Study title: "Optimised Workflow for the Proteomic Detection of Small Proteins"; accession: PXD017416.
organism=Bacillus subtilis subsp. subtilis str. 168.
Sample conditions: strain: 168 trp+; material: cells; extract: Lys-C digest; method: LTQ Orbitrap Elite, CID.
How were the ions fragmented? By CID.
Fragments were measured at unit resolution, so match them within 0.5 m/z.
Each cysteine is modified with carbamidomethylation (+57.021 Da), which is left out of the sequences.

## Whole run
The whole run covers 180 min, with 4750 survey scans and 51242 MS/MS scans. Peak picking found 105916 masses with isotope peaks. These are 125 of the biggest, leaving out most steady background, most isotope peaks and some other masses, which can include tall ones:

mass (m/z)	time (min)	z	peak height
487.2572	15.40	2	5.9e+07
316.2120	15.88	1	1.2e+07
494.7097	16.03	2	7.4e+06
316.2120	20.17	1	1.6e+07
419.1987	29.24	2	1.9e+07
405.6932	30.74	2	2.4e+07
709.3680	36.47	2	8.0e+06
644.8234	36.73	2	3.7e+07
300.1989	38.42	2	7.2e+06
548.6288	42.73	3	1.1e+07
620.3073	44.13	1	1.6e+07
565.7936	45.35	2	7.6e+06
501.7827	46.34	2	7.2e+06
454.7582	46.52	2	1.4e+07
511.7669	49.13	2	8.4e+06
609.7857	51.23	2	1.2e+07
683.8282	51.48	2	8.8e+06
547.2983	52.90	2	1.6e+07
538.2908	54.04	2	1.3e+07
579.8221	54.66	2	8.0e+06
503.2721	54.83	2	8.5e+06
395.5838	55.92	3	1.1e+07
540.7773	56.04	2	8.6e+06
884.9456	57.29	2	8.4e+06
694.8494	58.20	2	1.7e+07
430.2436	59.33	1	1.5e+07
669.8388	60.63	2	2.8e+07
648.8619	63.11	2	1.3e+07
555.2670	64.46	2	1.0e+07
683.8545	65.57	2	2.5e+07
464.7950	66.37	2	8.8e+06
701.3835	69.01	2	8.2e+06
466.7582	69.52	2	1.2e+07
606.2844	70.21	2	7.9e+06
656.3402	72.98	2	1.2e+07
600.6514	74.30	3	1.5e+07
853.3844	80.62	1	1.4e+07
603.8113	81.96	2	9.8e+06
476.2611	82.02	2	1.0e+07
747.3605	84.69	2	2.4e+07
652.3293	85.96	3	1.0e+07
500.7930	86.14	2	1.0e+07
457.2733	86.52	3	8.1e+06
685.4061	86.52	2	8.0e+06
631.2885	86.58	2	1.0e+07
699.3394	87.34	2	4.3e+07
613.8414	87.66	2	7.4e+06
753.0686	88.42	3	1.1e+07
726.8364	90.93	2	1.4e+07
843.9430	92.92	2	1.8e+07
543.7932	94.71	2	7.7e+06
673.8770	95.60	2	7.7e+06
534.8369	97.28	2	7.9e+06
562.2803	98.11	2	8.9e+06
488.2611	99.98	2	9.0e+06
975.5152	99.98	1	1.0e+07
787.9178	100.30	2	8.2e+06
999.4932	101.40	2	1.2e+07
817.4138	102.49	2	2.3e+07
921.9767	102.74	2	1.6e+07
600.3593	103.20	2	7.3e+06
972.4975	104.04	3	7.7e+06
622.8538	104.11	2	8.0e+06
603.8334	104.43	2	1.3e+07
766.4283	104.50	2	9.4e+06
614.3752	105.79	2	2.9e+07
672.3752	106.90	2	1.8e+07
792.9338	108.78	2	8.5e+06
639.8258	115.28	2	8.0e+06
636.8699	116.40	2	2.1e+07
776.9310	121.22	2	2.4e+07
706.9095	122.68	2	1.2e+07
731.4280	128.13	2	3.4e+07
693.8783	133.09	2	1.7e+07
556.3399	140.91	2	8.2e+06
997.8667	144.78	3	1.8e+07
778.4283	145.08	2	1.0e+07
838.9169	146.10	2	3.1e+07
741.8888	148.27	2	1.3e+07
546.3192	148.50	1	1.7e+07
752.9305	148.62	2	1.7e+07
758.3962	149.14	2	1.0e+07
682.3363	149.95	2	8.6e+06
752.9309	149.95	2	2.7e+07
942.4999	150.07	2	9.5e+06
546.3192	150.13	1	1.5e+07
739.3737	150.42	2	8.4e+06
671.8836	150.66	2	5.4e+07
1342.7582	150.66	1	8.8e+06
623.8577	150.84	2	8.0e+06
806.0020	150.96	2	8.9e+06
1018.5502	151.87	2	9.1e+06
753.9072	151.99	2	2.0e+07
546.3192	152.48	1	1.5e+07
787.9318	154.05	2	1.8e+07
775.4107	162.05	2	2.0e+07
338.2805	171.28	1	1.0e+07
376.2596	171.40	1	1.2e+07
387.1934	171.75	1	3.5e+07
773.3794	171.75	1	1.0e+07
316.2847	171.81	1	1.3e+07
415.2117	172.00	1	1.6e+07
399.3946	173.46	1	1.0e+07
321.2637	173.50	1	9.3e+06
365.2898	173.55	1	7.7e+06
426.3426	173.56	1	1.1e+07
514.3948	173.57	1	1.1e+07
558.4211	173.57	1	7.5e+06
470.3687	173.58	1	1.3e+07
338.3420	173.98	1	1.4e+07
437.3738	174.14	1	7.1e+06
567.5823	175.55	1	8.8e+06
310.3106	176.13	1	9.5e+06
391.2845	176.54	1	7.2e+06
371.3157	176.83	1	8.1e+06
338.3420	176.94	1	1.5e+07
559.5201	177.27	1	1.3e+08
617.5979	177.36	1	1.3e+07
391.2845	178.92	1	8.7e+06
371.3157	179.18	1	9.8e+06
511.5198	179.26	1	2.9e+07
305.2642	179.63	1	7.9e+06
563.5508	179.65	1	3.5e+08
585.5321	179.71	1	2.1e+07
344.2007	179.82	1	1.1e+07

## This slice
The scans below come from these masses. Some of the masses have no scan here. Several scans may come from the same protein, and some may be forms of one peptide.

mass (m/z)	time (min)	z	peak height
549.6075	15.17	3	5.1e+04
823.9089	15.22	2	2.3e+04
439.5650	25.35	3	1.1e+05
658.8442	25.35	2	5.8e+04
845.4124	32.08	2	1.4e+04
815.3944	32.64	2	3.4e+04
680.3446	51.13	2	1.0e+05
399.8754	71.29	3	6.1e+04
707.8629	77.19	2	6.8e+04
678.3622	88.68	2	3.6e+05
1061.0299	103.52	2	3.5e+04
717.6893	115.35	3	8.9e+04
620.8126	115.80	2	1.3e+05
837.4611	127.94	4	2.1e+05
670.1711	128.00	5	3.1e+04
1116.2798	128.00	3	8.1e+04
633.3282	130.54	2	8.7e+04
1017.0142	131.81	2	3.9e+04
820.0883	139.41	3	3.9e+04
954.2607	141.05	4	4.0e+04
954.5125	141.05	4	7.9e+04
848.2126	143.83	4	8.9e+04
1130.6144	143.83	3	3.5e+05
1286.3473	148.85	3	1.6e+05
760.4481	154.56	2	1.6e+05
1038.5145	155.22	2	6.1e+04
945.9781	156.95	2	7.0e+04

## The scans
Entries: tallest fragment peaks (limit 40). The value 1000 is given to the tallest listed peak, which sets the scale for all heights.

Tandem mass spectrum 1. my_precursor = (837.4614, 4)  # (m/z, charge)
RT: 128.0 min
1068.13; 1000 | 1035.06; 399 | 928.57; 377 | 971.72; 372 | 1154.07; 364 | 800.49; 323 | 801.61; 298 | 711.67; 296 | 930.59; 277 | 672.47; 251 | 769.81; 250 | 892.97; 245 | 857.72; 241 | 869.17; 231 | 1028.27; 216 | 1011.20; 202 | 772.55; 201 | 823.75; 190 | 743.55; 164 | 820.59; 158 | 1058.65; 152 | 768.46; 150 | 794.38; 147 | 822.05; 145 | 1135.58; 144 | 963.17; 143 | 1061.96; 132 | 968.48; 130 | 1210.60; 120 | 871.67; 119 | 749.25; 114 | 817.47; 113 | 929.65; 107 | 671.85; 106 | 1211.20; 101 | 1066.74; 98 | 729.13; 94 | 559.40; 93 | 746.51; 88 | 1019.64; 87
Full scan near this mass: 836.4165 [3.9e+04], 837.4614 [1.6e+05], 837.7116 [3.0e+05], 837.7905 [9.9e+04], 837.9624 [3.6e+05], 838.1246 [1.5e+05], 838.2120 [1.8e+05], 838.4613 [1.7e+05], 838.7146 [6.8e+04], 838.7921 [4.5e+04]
Fragment annotation:
559.40: y(5)
672.47: y(6)
743.55: y(7)
800.49: y(8)
871.67: y(9)
928.57: y(10)
822.05: y(25)+++
1058.65: y(33)+++
1154.07: b(24)++
1210.60: b(25)++
968.48: b(31)+++
1011.20: b(32)+++
929.65: y(10) 13C
Interpretation: SSPNSVAGALAGVLRERGAAEIQAIGAGALNQAVK
Posterior probability: 90%

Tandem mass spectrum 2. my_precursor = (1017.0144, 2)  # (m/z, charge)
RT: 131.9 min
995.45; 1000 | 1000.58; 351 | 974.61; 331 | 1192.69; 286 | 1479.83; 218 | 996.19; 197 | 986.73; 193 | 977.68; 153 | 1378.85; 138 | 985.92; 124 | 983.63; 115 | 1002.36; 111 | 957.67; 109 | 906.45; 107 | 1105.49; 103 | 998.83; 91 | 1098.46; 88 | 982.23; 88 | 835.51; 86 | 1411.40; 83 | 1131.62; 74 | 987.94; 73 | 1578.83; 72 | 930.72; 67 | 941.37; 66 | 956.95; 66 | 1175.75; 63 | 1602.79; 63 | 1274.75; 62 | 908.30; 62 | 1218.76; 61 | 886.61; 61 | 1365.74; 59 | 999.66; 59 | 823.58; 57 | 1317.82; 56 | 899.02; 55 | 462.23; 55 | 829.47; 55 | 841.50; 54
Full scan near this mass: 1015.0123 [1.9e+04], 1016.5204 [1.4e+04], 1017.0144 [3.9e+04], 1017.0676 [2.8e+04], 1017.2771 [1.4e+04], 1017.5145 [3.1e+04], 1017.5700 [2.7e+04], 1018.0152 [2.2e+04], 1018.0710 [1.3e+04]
Fragment annotation:
462.23: y(3)
835.51: y(6)
906.45: y(7)
977.68: y(8)
1105.49: y(9)
1192.69: y(10)
1378.85: y(11)
1479.83: y(12)
1578.83: y(13)
841.50: b(7)
1175.75: y(10)-NH3
823.58: b(7)-H2O
Interpretation: INQVVTWSQAAMEIWEK
Posterior probability: 99%

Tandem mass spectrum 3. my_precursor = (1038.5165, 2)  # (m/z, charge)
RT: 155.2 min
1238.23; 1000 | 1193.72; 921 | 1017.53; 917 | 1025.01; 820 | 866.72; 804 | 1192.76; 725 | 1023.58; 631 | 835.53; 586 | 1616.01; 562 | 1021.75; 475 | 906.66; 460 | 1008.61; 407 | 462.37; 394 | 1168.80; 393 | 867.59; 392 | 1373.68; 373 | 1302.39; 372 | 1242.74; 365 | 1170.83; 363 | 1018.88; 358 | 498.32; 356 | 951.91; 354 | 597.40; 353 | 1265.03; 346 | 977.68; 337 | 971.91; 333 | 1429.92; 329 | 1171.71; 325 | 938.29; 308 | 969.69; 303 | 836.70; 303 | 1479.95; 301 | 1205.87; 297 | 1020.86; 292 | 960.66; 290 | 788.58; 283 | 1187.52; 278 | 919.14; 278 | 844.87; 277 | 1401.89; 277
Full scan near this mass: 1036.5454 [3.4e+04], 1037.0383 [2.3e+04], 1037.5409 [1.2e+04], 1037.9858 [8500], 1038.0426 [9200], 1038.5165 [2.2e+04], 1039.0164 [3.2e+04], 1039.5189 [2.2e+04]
Compared with scan 2, this peptide measures about 43.00 Da heavier. Recurring here: scan 2's y(3), y(6), y(7), y(8), y(10) and y(12).
Fragment annotation:
462.37: y(3)
835.53: y(6)
906.66: y(7)
977.68: y(8)
1192.76: y(10)
1479.95: y(12)
498.32: b(4)
597.40: b(5)
1170.83: b(10)
866.72: b(7)-H2O
960.66: y(16)++ or y(8)-NH3
836.70: y(6) 13C
867.59: b(7)-H2O 13C
1171.71: b(10) 13C
Interpretation: (carb)-INQVVTWSQAAMEIWEK
Posterior probability: 90%

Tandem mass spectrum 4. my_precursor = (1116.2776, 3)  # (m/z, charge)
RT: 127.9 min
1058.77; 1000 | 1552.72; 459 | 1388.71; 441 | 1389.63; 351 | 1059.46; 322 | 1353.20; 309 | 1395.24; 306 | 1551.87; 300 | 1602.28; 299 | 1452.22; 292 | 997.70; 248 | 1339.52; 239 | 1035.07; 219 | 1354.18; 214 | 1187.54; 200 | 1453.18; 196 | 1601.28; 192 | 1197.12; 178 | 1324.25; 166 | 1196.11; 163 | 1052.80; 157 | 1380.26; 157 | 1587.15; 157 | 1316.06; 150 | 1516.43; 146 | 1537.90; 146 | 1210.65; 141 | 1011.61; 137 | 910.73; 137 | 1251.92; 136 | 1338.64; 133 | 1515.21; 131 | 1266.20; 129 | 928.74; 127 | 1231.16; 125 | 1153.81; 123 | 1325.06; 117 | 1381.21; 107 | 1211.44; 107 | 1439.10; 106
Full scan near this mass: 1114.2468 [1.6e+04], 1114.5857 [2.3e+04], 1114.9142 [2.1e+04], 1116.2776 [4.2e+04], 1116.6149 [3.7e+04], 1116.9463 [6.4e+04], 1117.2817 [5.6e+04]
Same neutral mass as scan 1, in a different charge state and at about the same time. Recurring here: that scan's b(24)++, b(25)++ and y(10).
Fragment annotation:
928.74: y(10)
1197.12: y(24)++
1324.25: y(27)++
1353.20: y(28)++
1388.71: y(29)++
1587.15: y(33)++
997.70: b(21)++
1153.81: b(24)++
1210.65: b(25)++
1338.64: b(29)++
1395.24: b(30)++
1452.22: b(31)++
1601.28: b(34)++
Interpretation: SSPNSVAGALAGVLRERGAAEIQAIGAGALNQAVK
Posterior probability: 90%

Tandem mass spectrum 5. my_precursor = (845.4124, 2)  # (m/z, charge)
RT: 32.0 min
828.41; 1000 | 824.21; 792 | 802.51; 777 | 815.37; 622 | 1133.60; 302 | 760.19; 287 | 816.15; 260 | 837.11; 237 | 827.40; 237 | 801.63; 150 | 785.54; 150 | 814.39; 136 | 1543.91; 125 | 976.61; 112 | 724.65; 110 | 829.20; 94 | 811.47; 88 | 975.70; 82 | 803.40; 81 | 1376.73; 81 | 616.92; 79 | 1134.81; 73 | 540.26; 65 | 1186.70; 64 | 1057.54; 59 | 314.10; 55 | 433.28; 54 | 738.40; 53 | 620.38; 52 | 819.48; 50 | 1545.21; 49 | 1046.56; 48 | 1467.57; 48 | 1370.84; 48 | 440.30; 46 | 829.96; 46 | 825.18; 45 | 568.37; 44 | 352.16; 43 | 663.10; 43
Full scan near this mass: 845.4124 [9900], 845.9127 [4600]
Fragment annotation:
975.70: y(8)
1046.56: y(9)
1133.60: y(10)
616.92: y(11)++
1376.73: y(13)
724.65: y(14)++
760.19: y(15)++
314.10: b(3)
802.51: b(9)
1057.54: b(11)
1186.70: b(12)
1543.91: b(15)
440.30: b(5)-H2O
540.26: b(6)-NH3
785.54: b(9)-NH3
803.40: b(9) 13C
Interpretation: (carb)-QAAGSVSASVRENQDK
Posterior probability: 90%

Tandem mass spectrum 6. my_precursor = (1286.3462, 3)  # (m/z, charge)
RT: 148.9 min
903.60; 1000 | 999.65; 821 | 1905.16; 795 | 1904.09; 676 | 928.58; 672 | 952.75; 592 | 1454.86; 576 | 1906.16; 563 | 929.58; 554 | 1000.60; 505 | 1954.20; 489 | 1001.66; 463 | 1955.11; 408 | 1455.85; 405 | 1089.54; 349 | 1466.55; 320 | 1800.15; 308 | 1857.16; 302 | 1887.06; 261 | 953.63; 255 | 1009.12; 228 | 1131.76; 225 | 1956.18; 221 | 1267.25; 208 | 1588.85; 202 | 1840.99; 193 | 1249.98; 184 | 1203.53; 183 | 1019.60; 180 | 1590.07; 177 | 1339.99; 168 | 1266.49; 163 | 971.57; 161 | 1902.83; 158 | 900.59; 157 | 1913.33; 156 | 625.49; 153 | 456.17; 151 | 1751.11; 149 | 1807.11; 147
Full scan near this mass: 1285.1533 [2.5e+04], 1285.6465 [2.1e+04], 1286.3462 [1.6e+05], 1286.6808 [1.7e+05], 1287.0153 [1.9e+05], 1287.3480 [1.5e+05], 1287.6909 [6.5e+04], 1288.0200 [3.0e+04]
Fragment annotation:
903.60: y(8)
1131.76: y(10)
1588.85: y(14)
1807.11: y(16)
1904.09: y(17)
952.75: y(17)++
1009.12: y(18)++
1089.54: y(19)++
625.49: b(6)
928.58: b(9)
999.65: b(10)
1339.99: b(14)
1454.86: b(15)
1840.99: b(18)
1954.20: b(19)
1887.06: y(17)-NH3
900.59: a(9)
1000.60: b(10) 13C
1455.85: b(15) 13C
1905.16: y(17) 13C
1955.11: b(19) 13C
Interpretation: (carb)-AVAIARGFVAPSGVDLICIPAFTDIQIDGEERTAIK
Posterior probability: 25%

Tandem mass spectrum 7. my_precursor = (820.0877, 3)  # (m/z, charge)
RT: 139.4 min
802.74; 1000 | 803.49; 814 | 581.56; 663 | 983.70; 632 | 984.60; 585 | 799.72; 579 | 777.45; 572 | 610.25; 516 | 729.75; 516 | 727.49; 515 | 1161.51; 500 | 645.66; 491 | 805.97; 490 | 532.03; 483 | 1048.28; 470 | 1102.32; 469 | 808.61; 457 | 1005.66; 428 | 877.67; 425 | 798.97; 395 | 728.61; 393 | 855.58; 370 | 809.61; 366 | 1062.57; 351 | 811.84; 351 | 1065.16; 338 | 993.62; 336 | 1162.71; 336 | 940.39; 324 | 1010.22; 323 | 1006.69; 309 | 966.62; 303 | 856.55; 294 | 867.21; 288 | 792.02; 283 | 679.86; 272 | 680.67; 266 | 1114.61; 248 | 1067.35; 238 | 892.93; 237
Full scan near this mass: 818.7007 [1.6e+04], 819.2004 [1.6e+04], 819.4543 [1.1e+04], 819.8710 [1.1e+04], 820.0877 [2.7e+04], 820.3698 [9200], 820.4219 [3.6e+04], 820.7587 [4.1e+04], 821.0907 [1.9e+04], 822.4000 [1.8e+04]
Fragment annotation:
727.49: y(6)
855.58: y(7)
983.70: y(8)
877.67: b(8)
1005.66: b(9)
1062.57: b(10)
532.03: b(10)++
581.56: b(11)++
610.25: b(12)++
645.66: b(13)++
802.74: b(16)++
940.39: b(18)++
679.86: b(14)-H2O++
1006.69: b(9) 13C
Interpretation: (carb)-LNTVVHAVQGVGASVQQFNTSMK
Posterior probability: 30%

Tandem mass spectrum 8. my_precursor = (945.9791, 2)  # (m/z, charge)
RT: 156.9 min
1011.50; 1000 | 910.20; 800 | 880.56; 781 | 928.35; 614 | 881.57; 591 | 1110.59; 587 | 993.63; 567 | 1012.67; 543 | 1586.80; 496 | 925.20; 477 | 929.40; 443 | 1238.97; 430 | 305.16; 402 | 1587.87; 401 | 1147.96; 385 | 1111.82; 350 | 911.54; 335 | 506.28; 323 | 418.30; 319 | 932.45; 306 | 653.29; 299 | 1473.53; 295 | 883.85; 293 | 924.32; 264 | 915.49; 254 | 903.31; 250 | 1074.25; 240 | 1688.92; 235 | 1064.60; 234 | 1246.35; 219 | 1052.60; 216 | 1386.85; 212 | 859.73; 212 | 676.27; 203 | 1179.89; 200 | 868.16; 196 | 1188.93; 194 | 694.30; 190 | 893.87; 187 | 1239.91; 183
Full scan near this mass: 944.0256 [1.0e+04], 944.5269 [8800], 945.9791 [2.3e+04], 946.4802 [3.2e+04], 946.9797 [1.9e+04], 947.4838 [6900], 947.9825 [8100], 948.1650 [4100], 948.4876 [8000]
Fragment annotation:
305.16: y(3)
418.30: y(4)
694.30: y(6)
1011.50: y(9)
1110.59: y(10)
868.16: y(15)++
653.29: b(5)
880.56: b(7)
1586.80: b(13)
1064.60: b(9)-H2O
506.28: b(4) or y(9)++
1012.67: y(9) 13C
1587.87: b(13) 13C
Interpretation: (carb)-LADYFQVTTDYLLTGK
Posterior probability: 85%

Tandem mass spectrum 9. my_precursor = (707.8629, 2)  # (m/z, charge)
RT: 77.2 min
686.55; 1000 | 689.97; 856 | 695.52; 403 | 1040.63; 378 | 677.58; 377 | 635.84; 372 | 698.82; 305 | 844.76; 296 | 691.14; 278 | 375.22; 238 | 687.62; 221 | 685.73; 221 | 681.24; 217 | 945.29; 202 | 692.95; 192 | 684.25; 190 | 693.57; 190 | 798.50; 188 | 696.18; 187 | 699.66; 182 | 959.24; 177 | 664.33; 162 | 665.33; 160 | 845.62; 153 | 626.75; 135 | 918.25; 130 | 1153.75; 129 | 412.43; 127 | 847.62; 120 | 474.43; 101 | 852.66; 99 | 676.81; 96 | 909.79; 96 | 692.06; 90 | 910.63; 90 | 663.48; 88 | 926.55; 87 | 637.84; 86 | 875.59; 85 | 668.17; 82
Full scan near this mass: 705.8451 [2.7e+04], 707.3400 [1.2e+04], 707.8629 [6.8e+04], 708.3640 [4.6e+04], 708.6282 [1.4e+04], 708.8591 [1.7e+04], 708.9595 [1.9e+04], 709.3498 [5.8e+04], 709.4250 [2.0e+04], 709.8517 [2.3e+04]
Fragment annotation:
474.43: y(4)
798.50: y(7)
926.55: y(8)
1040.63: y(9)
635.84: y(11)++
1153.75: b(10)
375.22: b(3) or y(3)
698.82: p-H2O++
Interpretation: (carb)-TTENQNPLVLDK
Posterior probability: 85%

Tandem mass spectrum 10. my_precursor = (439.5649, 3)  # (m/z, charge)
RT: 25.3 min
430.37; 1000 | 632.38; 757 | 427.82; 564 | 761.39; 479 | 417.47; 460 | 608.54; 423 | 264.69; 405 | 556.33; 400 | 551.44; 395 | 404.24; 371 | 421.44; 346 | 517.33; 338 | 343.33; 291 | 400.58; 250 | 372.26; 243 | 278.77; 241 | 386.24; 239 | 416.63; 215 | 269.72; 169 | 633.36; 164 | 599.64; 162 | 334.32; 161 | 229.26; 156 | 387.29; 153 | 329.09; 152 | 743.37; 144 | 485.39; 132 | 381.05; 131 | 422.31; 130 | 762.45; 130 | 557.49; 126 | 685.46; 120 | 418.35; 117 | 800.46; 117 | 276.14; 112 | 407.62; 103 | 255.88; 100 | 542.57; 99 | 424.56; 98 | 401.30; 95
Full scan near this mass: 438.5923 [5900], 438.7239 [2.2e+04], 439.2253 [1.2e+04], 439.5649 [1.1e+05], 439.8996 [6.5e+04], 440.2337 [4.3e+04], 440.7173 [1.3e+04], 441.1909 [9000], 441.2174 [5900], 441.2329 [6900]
Fragment annotation:
276.14: y(2)
404.24: y(3)
517.33: y(4)
632.38: y(5)
761.39: y(6)
416.63: y(7)++
551.44: y(9)++
608.54: y(10)++
372.26: b(3)
485.39: b(4)
556.33: b(5)
278.77: b(5)++
685.46: b(6)
343.33: b(6)++
800.46: b(7)
386.24: y(3)-H2O
743.37: y(6)-H2O
269.72: b(5)-H2O++
334.32: b(6)-H2O++
557.49: b(5) 13C
633.36: y(5) 13C
762.45: y(6) 13C
Interpretation: TNRLAEDIQEK
Posterior probability: 99%

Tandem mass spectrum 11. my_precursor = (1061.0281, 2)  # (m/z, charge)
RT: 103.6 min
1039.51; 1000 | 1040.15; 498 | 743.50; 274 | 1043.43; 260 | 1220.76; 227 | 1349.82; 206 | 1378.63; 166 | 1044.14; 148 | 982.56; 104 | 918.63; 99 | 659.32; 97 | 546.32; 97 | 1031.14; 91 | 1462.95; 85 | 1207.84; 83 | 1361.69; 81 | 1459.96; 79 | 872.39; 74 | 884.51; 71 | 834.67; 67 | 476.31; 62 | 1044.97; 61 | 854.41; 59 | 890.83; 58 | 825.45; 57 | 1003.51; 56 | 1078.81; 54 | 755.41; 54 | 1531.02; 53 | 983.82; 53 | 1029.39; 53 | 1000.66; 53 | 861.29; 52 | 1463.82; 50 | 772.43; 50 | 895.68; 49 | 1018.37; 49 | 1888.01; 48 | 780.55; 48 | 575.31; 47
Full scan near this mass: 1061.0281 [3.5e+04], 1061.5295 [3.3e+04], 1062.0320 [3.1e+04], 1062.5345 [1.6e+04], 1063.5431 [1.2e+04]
Fragment annotation:
476.31: y(4)
575.31: y(5)
743.50: y(7)
872.39: y(8)
1000.66: y(9)
1220.76: y(11)
1349.82: y(12)
1462.95: y(13)
918.63: y(16)++
546.32: b(4)
659.32: b(5)
772.43: b(6)
1378.63: b(11)
1888.01: b(16)
854.41: y(8)-H2O
1039.51: y(10)-H2O
755.41: b(6)-NH3
884.51: b(7)-NH3
1361.69: b(11)-NH3
982.56: y(17)++ or y(9)-H2O
1463.82: y(13) 13C
Interpretation: (carb)-NQMELLEYGKEPAVEISK
Posterior probability: 85%

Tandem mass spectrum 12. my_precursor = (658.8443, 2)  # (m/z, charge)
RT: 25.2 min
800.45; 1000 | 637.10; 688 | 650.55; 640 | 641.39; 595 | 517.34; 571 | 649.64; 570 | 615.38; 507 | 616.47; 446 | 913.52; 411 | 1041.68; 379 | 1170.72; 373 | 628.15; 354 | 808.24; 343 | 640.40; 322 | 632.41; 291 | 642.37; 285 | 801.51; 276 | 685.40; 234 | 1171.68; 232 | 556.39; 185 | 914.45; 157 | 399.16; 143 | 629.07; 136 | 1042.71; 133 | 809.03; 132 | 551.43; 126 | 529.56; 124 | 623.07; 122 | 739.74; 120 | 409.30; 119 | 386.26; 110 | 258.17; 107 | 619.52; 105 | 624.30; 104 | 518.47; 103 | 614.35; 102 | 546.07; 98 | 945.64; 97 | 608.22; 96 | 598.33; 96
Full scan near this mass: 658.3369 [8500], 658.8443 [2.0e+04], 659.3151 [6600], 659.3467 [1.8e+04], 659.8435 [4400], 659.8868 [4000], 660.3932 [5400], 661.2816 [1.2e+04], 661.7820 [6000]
Same neutral mass as scan 10, in a different charge state and at about the same time. Shared peaks include that scan's b(5), b(6), b(7), y(4), y(5) and y(9)++.
Fragment annotation:
517.34: y(4)
632.41: y(5)
945.64: y(8)
551.43: y(9)++
556.39: b(5)
685.40: b(6)
800.45: b(7)
913.52: b(8)
1041.68: b(9)
1170.72: b(10)
258.17: y(2)-H2O
386.26: y(3)-H2O
614.35: y(5)-H2O
615.38: y(5)-NH3
649.64: p-H2O++
518.47: y(4) 13C
801.51: b(7) 13C
914.45: b(8) 13C
1042.71: b(9) 13C
1171.68: b(10) 13C
Interpretation: TNRLAEDIQEK
Posterior probability: 99%

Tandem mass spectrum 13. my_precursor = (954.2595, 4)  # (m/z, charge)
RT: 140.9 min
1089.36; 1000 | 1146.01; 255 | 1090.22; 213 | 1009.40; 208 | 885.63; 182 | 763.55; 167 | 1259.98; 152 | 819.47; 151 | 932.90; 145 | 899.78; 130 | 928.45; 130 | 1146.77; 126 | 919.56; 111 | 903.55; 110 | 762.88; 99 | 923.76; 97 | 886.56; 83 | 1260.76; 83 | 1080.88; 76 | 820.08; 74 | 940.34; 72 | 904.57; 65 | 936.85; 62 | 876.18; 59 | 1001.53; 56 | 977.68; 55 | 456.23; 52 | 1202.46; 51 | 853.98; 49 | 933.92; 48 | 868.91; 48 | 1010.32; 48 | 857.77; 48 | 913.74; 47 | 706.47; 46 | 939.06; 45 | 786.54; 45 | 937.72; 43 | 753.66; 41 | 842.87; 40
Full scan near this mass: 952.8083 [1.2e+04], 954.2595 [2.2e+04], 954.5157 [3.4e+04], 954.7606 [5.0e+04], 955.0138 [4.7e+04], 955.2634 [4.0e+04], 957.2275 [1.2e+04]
Fragment annotation:
903.55: y(8)
1009.40: y(18)++
1089.36: y(19)++
1146.01: y(20)++
1202.46: y(21)++
1259.98: y(22)++
786.54: b(8)
885.63: b(9)
706.47: b(15)++
762.88: b(16)++
819.47: b(17)++
899.78: b(18)++
1001.53: y(9)-NH3
886.56: b(9) 13C
904.57: y(8) 13C
Interpretation: AVAIARGFVAPSGVDLICIPAFTDIQIDGEERTAIK
Posterior probability: 90%

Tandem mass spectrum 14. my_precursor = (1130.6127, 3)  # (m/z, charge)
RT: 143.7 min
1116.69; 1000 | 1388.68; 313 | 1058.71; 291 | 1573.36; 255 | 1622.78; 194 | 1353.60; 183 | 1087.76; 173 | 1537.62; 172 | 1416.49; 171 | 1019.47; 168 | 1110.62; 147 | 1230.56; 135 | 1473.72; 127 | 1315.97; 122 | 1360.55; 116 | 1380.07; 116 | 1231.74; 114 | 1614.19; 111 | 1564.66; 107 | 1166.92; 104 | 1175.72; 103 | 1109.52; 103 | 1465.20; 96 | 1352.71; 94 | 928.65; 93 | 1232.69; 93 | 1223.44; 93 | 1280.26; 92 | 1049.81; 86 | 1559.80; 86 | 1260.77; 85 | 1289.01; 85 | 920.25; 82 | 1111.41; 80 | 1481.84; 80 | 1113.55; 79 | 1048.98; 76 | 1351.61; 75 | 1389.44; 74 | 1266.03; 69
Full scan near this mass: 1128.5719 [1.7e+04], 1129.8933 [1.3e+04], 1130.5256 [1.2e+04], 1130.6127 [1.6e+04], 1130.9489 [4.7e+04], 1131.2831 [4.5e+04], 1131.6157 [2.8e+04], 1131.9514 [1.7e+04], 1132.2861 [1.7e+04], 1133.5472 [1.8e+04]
Fragment annotation: none made
Interpretation: none found

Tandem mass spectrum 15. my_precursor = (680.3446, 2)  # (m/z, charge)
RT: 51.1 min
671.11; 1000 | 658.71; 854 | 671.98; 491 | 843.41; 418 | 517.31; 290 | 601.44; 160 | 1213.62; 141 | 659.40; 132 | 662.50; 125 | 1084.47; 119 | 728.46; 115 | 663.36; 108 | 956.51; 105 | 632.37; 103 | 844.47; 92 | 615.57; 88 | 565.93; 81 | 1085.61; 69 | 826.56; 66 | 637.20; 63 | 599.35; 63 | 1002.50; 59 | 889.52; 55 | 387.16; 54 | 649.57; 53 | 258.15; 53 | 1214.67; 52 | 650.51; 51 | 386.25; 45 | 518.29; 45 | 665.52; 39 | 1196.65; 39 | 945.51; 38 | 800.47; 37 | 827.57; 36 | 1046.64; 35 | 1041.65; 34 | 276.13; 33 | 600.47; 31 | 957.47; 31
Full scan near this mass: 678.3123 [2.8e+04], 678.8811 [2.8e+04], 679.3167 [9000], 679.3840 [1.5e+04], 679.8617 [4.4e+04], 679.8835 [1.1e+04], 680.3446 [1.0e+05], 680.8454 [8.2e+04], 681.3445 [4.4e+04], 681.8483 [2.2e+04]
Compared with scan 12, this peptide measures about 43.00 Da heavier. The peaks in common include scan 12's y(4), y(5) and y(8). Shifted by that mass: that scan's b(5) to 599.35, b(6) to 728.46, b(7) to 843.41, b(8) to 956.51, b(9) to 1084.47.
Fragment annotation:
276.13: y(2)
517.31: y(4)
632.37: y(5)
945.51: y(8)
599.35: b(5)
728.46: b(6)
843.41: b(7)
956.51: b(8)
1084.47: b(9)
1213.62: b(10)
258.15: y(2)-H2O
386.25: y(3)-H2O
1196.65: b(10)-NH3
671.11: p-H2O++
518.29: y(4) 13C
600.47: b(5) 13C
844.47: b(7) 13C
957.47: b(8) 13C
1085.61: b(9) 13C
1214.67: b(10) 13C
Interpretation: (carb)-TNRLAEDIQEK
Posterior probability: 80%

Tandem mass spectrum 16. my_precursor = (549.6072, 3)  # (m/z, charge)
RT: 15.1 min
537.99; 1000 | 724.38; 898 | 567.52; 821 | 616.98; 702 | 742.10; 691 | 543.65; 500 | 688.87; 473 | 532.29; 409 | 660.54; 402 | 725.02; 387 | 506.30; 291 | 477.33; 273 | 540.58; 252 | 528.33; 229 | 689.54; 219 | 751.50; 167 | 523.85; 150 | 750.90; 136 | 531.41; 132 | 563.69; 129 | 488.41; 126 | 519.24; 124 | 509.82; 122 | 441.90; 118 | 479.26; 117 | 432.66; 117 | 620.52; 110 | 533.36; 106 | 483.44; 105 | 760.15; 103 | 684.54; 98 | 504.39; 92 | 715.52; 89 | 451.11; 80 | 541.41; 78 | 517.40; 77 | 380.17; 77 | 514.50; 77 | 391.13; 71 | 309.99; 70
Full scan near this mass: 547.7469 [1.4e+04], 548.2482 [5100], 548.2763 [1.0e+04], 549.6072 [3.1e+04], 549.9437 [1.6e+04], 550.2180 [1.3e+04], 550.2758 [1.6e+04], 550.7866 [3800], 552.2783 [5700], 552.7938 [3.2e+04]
Compared with scan 5, this peptide measures about 43.01 Da lighter. Recurring here: that scan's y(11)++, y(14)++ and y(15)++.
Fragment annotation:
504.39: y(4)
488.41: y(8)++
523.85: y(9)++
567.52: y(10)++
616.98: y(11)++
660.54: y(12)++
688.87: y(13)++
724.38: y(14)++
483.44: y(14)+++
760.15: y(15)++
380.17: b(9)++
620.52: b(13)-H2O++
684.54: b(14)-H2O++
742.10: b(15)-H2O++
750.90: b(15)++ or y(15)-H2O++
543.65: p-H2O+++
Interpretation: QAAGSVSASVRENQDK
Posterior probability: 99%

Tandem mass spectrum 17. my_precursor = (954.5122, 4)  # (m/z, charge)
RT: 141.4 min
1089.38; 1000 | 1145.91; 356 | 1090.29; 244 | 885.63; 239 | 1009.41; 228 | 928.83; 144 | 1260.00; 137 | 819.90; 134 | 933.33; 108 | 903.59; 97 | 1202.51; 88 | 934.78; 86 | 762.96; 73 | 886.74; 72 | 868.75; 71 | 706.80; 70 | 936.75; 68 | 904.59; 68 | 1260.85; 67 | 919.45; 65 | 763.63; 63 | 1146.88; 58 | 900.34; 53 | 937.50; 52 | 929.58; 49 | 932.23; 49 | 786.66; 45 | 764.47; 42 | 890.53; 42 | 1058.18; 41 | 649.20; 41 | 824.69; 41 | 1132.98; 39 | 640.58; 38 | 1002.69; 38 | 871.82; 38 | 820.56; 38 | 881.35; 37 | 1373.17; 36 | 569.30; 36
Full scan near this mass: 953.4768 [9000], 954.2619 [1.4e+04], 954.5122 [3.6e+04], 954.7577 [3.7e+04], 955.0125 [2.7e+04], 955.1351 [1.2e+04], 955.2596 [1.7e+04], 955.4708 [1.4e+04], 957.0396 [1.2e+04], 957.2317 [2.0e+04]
Fragment annotation:
903.59: y(8)
1009.41: y(18)++
1089.38: y(19)++
1145.91: y(20)++
1202.51: y(21)++
1260.00: y(22)++
786.66: b(8)
885.63: b(9)
762.96: b(16)++
819.90: b(17)++
886.74: b(9) 13C
904.59: y(8) 13C
Interpretation: AVAIARGFVAPSGVDLICIPAFTDIQIDGEERTAIK at M+1
Posterior probability: 80%
Other possibilities: AVAIARGFVAPSGVDLICIPAFTDIQ(deam)IDGEERTAIK, probability 10%

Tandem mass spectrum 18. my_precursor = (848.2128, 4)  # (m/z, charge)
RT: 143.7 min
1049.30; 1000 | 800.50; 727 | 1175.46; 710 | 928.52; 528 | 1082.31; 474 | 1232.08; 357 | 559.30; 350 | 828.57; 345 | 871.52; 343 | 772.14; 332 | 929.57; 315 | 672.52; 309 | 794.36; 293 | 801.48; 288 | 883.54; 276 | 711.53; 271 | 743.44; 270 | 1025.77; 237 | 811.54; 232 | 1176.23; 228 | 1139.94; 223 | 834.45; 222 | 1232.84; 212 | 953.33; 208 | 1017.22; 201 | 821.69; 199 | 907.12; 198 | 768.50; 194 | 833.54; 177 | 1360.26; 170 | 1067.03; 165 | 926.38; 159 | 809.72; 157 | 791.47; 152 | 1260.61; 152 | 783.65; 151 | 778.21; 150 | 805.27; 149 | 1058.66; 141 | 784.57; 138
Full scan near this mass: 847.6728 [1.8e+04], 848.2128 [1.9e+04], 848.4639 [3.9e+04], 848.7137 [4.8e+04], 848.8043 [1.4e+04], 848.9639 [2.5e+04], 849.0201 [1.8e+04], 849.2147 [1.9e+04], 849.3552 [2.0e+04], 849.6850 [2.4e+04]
Fragment annotation: none made
Interpretation: none found

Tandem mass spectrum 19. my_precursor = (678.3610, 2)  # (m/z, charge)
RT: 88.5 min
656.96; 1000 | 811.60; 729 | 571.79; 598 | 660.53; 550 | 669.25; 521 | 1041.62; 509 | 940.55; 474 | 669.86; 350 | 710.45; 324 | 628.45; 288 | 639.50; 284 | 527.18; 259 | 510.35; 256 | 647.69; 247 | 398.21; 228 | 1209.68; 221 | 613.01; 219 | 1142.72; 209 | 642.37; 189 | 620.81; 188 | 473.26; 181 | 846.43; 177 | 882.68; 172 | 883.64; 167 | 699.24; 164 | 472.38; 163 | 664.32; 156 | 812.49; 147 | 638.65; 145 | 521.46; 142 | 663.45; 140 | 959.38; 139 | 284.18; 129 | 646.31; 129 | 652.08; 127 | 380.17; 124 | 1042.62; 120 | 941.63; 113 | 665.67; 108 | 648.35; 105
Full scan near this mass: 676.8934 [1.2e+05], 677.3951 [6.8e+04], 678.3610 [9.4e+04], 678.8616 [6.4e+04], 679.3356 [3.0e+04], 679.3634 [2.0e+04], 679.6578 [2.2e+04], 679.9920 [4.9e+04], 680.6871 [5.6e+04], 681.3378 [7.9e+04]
Fragment annotation:
284.18: y(2)
510.35: y(4)
639.50: y(5)
710.45: y(6)
811.60: y(7)
940.55: y(8)
1041.62: y(9)
521.46: y(9)++
1142.72: y(10)
571.79: y(10)++
646.31: b(6)
846.43: b(8)
959.38: b(9)
1209.68: b(11)
398.21: b(4)-H2O
628.45: y(11)++ or b(6)-H2O
669.25: p-H2O++
812.49: y(7) 13C
941.63: y(8) 13C
1042.62: y(9) 13C
Interpretation: (carb)-GITTETAELLHK
Posterior probability: 85%

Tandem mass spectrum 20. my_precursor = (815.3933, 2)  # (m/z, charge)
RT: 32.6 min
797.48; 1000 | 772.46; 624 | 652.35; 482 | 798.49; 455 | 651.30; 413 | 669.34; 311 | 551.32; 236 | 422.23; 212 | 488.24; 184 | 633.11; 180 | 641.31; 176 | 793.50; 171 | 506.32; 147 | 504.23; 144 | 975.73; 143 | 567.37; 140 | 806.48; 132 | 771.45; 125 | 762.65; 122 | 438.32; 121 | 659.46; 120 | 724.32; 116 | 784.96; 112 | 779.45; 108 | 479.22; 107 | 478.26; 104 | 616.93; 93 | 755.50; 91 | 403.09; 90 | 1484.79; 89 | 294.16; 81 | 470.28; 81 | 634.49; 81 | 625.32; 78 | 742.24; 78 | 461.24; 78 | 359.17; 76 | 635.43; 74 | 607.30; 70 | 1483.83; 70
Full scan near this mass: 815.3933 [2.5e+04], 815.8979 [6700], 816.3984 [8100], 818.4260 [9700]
Against scan 16, this peptide measures about 17.03 Da lighter. Shared peaks include that scan's y(4), y(8)++ and y(11)++.
Fragment annotation:
504.23: y(4)
633.11: y(5)
488.24: y(8)++
616.93: y(11)++
742.24: b(9)
1483.83: b(15)
771.45: y(6)-H2O
651.30: y(12)-H2O++
294.16: b(4)-NH3
479.22: b(6)-H2O
567.37: b(7)-NH3 or y(10)++
724.32: b(9)-H2O or y(14)++
806.48: p-H2O++
Interpretation: (pyro)-QAAGSVSASVRENQDK
Posterior probability: 99%

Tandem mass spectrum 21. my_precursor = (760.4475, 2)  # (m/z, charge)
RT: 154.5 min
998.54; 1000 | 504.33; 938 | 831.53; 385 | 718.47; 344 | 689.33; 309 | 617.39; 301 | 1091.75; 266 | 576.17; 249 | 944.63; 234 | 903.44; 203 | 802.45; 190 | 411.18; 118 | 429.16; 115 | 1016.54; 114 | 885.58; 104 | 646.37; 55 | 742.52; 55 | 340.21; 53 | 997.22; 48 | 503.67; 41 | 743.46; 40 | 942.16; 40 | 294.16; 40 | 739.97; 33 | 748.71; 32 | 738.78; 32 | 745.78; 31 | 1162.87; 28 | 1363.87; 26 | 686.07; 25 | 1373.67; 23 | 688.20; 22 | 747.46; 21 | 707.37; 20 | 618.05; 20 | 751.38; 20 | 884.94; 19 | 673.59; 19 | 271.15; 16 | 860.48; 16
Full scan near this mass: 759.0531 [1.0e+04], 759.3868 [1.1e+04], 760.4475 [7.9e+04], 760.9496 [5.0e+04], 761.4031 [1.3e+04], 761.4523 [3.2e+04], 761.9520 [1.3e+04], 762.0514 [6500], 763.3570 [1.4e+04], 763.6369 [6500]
Fragment annotation:
294.16: y(2)
504.33: y(4)
617.39: y(5)
718.47: y(6)
831.53: y(7)
944.63: y(8)
1091.75: y(9)
1162.87: y(10)
1363.87: y(12)
271.15: b(2)
429.16: b(4)
576.17: b(5)
689.33: b(6)
802.45: b(7)
903.44: b(8)
1016.54: b(9)
1373.67: b(12)
340.21: b(3)-H2O
411.18: b(4)-H2O
885.58: b(8)-H2O
998.54: b(9)-H2O
Interpretation: (carb)-INSAFIITIPIFK
Posterior probability: 90%

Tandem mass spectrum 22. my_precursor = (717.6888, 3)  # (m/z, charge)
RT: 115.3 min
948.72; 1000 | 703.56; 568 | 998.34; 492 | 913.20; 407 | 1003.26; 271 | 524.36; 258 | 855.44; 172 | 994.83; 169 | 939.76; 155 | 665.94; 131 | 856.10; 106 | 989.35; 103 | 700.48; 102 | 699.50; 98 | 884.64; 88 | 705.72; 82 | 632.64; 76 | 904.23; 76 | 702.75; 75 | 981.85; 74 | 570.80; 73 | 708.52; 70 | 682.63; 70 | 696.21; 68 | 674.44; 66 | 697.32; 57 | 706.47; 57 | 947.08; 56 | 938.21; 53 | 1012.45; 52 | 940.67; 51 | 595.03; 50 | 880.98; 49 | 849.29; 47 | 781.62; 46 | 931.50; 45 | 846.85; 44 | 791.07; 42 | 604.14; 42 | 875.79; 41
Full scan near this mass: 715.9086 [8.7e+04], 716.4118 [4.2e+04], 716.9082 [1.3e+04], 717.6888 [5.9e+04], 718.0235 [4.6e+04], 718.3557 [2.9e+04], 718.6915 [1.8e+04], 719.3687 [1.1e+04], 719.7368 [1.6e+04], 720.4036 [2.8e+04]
Fragment annotation:
524.36: y(8)++
855.44: y(14)++
913.20: y(15)++
948.72: y(16)++
998.34: y(17)++
665.94: y(17)+++
989.35: b(9)
880.98: b(15)++
1003.26: b(17)++
Interpretation: (carb)-LVADSMSELDRRTNEMLK
Posterior probability: 85%

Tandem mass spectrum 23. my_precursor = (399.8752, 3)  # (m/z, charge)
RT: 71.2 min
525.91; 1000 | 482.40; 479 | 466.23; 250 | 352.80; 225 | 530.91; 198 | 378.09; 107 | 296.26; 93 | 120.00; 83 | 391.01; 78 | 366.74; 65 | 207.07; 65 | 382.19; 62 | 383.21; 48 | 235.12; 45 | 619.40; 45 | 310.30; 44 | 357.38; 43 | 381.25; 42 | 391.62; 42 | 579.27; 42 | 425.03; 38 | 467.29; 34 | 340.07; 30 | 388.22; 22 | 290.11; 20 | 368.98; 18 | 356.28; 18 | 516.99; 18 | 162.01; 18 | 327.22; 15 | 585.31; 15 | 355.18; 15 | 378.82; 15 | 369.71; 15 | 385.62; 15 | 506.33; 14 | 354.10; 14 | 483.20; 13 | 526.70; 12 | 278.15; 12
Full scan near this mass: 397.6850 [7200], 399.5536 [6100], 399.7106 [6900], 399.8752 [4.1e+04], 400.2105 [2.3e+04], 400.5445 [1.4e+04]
Fragment annotation:
466.23: y(4)
579.27: y(5)
425.03: y(7)++
482.40: y(8)++
525.91: y(9)++
235.12: b(2)
619.40: b(5)
310.30: b(5)++
366.74: b(6)++
207.07: a(2)
120.00: immonium F
467.29: y(4) 13C
Interpretation: FSDRILGMMK
Posterior probability: 99%

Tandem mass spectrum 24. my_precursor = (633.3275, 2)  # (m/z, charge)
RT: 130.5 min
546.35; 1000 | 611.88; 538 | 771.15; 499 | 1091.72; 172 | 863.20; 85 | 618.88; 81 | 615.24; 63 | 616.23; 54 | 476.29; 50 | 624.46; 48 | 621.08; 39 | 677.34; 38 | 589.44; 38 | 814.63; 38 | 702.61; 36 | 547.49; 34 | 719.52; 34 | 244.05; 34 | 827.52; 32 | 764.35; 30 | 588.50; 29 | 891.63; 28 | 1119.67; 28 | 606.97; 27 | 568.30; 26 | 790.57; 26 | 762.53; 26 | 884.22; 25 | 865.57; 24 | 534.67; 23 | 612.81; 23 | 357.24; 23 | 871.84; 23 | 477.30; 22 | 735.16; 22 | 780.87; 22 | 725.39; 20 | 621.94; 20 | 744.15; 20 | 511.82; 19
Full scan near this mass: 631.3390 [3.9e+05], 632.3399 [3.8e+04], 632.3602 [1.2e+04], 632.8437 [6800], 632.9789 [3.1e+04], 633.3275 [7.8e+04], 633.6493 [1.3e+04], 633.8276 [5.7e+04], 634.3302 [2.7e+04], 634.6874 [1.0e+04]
Fragment annotation: none made
Interpretation: no confident match

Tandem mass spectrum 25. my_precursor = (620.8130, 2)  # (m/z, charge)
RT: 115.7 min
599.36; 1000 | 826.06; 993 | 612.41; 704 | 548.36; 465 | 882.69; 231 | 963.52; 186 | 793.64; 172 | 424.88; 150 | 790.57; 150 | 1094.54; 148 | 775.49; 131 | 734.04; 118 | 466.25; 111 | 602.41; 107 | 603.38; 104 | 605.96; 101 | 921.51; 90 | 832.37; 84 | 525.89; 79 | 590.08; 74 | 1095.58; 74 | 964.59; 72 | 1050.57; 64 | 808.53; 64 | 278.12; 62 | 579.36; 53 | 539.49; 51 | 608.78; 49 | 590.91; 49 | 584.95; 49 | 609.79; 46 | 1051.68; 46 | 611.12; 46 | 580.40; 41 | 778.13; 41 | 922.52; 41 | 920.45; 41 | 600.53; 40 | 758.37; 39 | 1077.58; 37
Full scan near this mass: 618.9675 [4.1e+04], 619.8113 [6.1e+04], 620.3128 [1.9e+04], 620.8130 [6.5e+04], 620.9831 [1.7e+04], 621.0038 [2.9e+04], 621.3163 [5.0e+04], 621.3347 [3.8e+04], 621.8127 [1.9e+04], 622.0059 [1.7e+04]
Relative to scan 23, this peptide measures about 43.01 Da heavier. The peaks in common include that scan's y(4), y(5), y(7)++ and y(9)++.
Fragment annotation:
466.25: y(4)
579.36: y(5)
424.88: y(7)++
1050.57: y(9)
525.89: y(9)++
775.49: b(6)
832.37: b(7)
1094.54: b(9)
758.37: b(6)-NH3
1077.58: b(9)-NH3
963.52: y(8) or b(8)
1051.68: y(9) 13C
1095.58: b(9) 13C
Interpretation: (carb)-FSDRILGMMK
Posterior probability: 85%

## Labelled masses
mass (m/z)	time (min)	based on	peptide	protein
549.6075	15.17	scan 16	QAAGSVSASVRENQDK	ytxG
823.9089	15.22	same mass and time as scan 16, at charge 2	QAAGSVSASVRENQDK	ytxG
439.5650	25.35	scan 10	TNRLAEDIQEK	ytxG
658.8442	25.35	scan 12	TNRLAEDIQEK	ytxG
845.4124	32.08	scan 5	(carb)-QAAGSVSASVRENQDK	ytxG
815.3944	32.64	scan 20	(pyro)-QAAGSVSASVRENQDK	ytxG
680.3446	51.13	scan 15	(carb)-TNRLAEDIQEK (uncertain)	ytxG, if the peptide is right
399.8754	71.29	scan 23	FSDRILGMMK	yceH
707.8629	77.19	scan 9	(carb)-TTENQNPLVLDK	yceH
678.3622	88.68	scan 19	(carb)-GITTETAELLHK	ytxG
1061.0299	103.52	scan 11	(carb)-NQMELLEYGKEPAVEISK	yceH
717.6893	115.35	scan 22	(carb)-LVADSMSELDRRTNEMLK	yceH
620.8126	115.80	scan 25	(carb)-FSDRILGMMK	yceH
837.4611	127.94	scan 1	SSPNSVAGALAGVLRERGAAEIQAIGAGALNQAVK	spoVS
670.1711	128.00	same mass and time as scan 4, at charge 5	SSPNSVAGALAGVLRERGAAEIQAIGAGALNQAVK	spoVS
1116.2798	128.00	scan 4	SSPNSVAGALAGVLRERGAAEIQAIGAGALNQAVK	spoVS
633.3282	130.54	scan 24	unlabelled	-
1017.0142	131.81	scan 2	INQVVTWSQAAMEIWEK	ytxG
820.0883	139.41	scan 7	(carb)-LNTVVHAVQGVGASVQQFNTSMK (only a guess)	ytxG, if the peptide is right
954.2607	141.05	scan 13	AVAIARGFVAPSGVDLICIPAFTDIQIDGEERTAIK	spoVS
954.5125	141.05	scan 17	AVAIARGFVAPSGVDLICIPAFTDIQIDGEERTAIK at M+1 (uncertain)	spoVS
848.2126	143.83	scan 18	unlabelled	-
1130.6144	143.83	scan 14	unlabelled	-
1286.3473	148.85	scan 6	(carb)-AVAIARGFVAPSGVDLICIPAFTDIQIDGEERTAIK (only a guess)	spoVS, if the peptide is right
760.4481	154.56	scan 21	(carb)-INSAFIITIPIFK	yceH
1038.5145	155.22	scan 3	(carb)-INQVVTWSQAAMEIWEK	ytxG
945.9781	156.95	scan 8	(carb)-LADYFQVTTDYLLTGK	xre

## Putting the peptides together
- Scans 1, 4, 13 and 17: 2 peptides of Stage V sporulation protein S (spoVS, P45693). These scans cover residues 10-80 of its 86 residues. Scan 6 may belong here too.
- Scans 2, 3, 5, 10, 12, 16, 19 and 20: 4 peptides of UPF0478 protein YtxG (ytxG, P40779). These scans cover residues 50-72 and 99-131 of its 140 residues. Scans 7 and 15 may belong here too.
- Scans 9, 11, 21, 22, 23 and 25: 5 peptides of Uncharacterized protein YceH (yceH, O34833). These scans cover residues 2-13, 46-73, 247-259 and 273-290 of its 363 residues.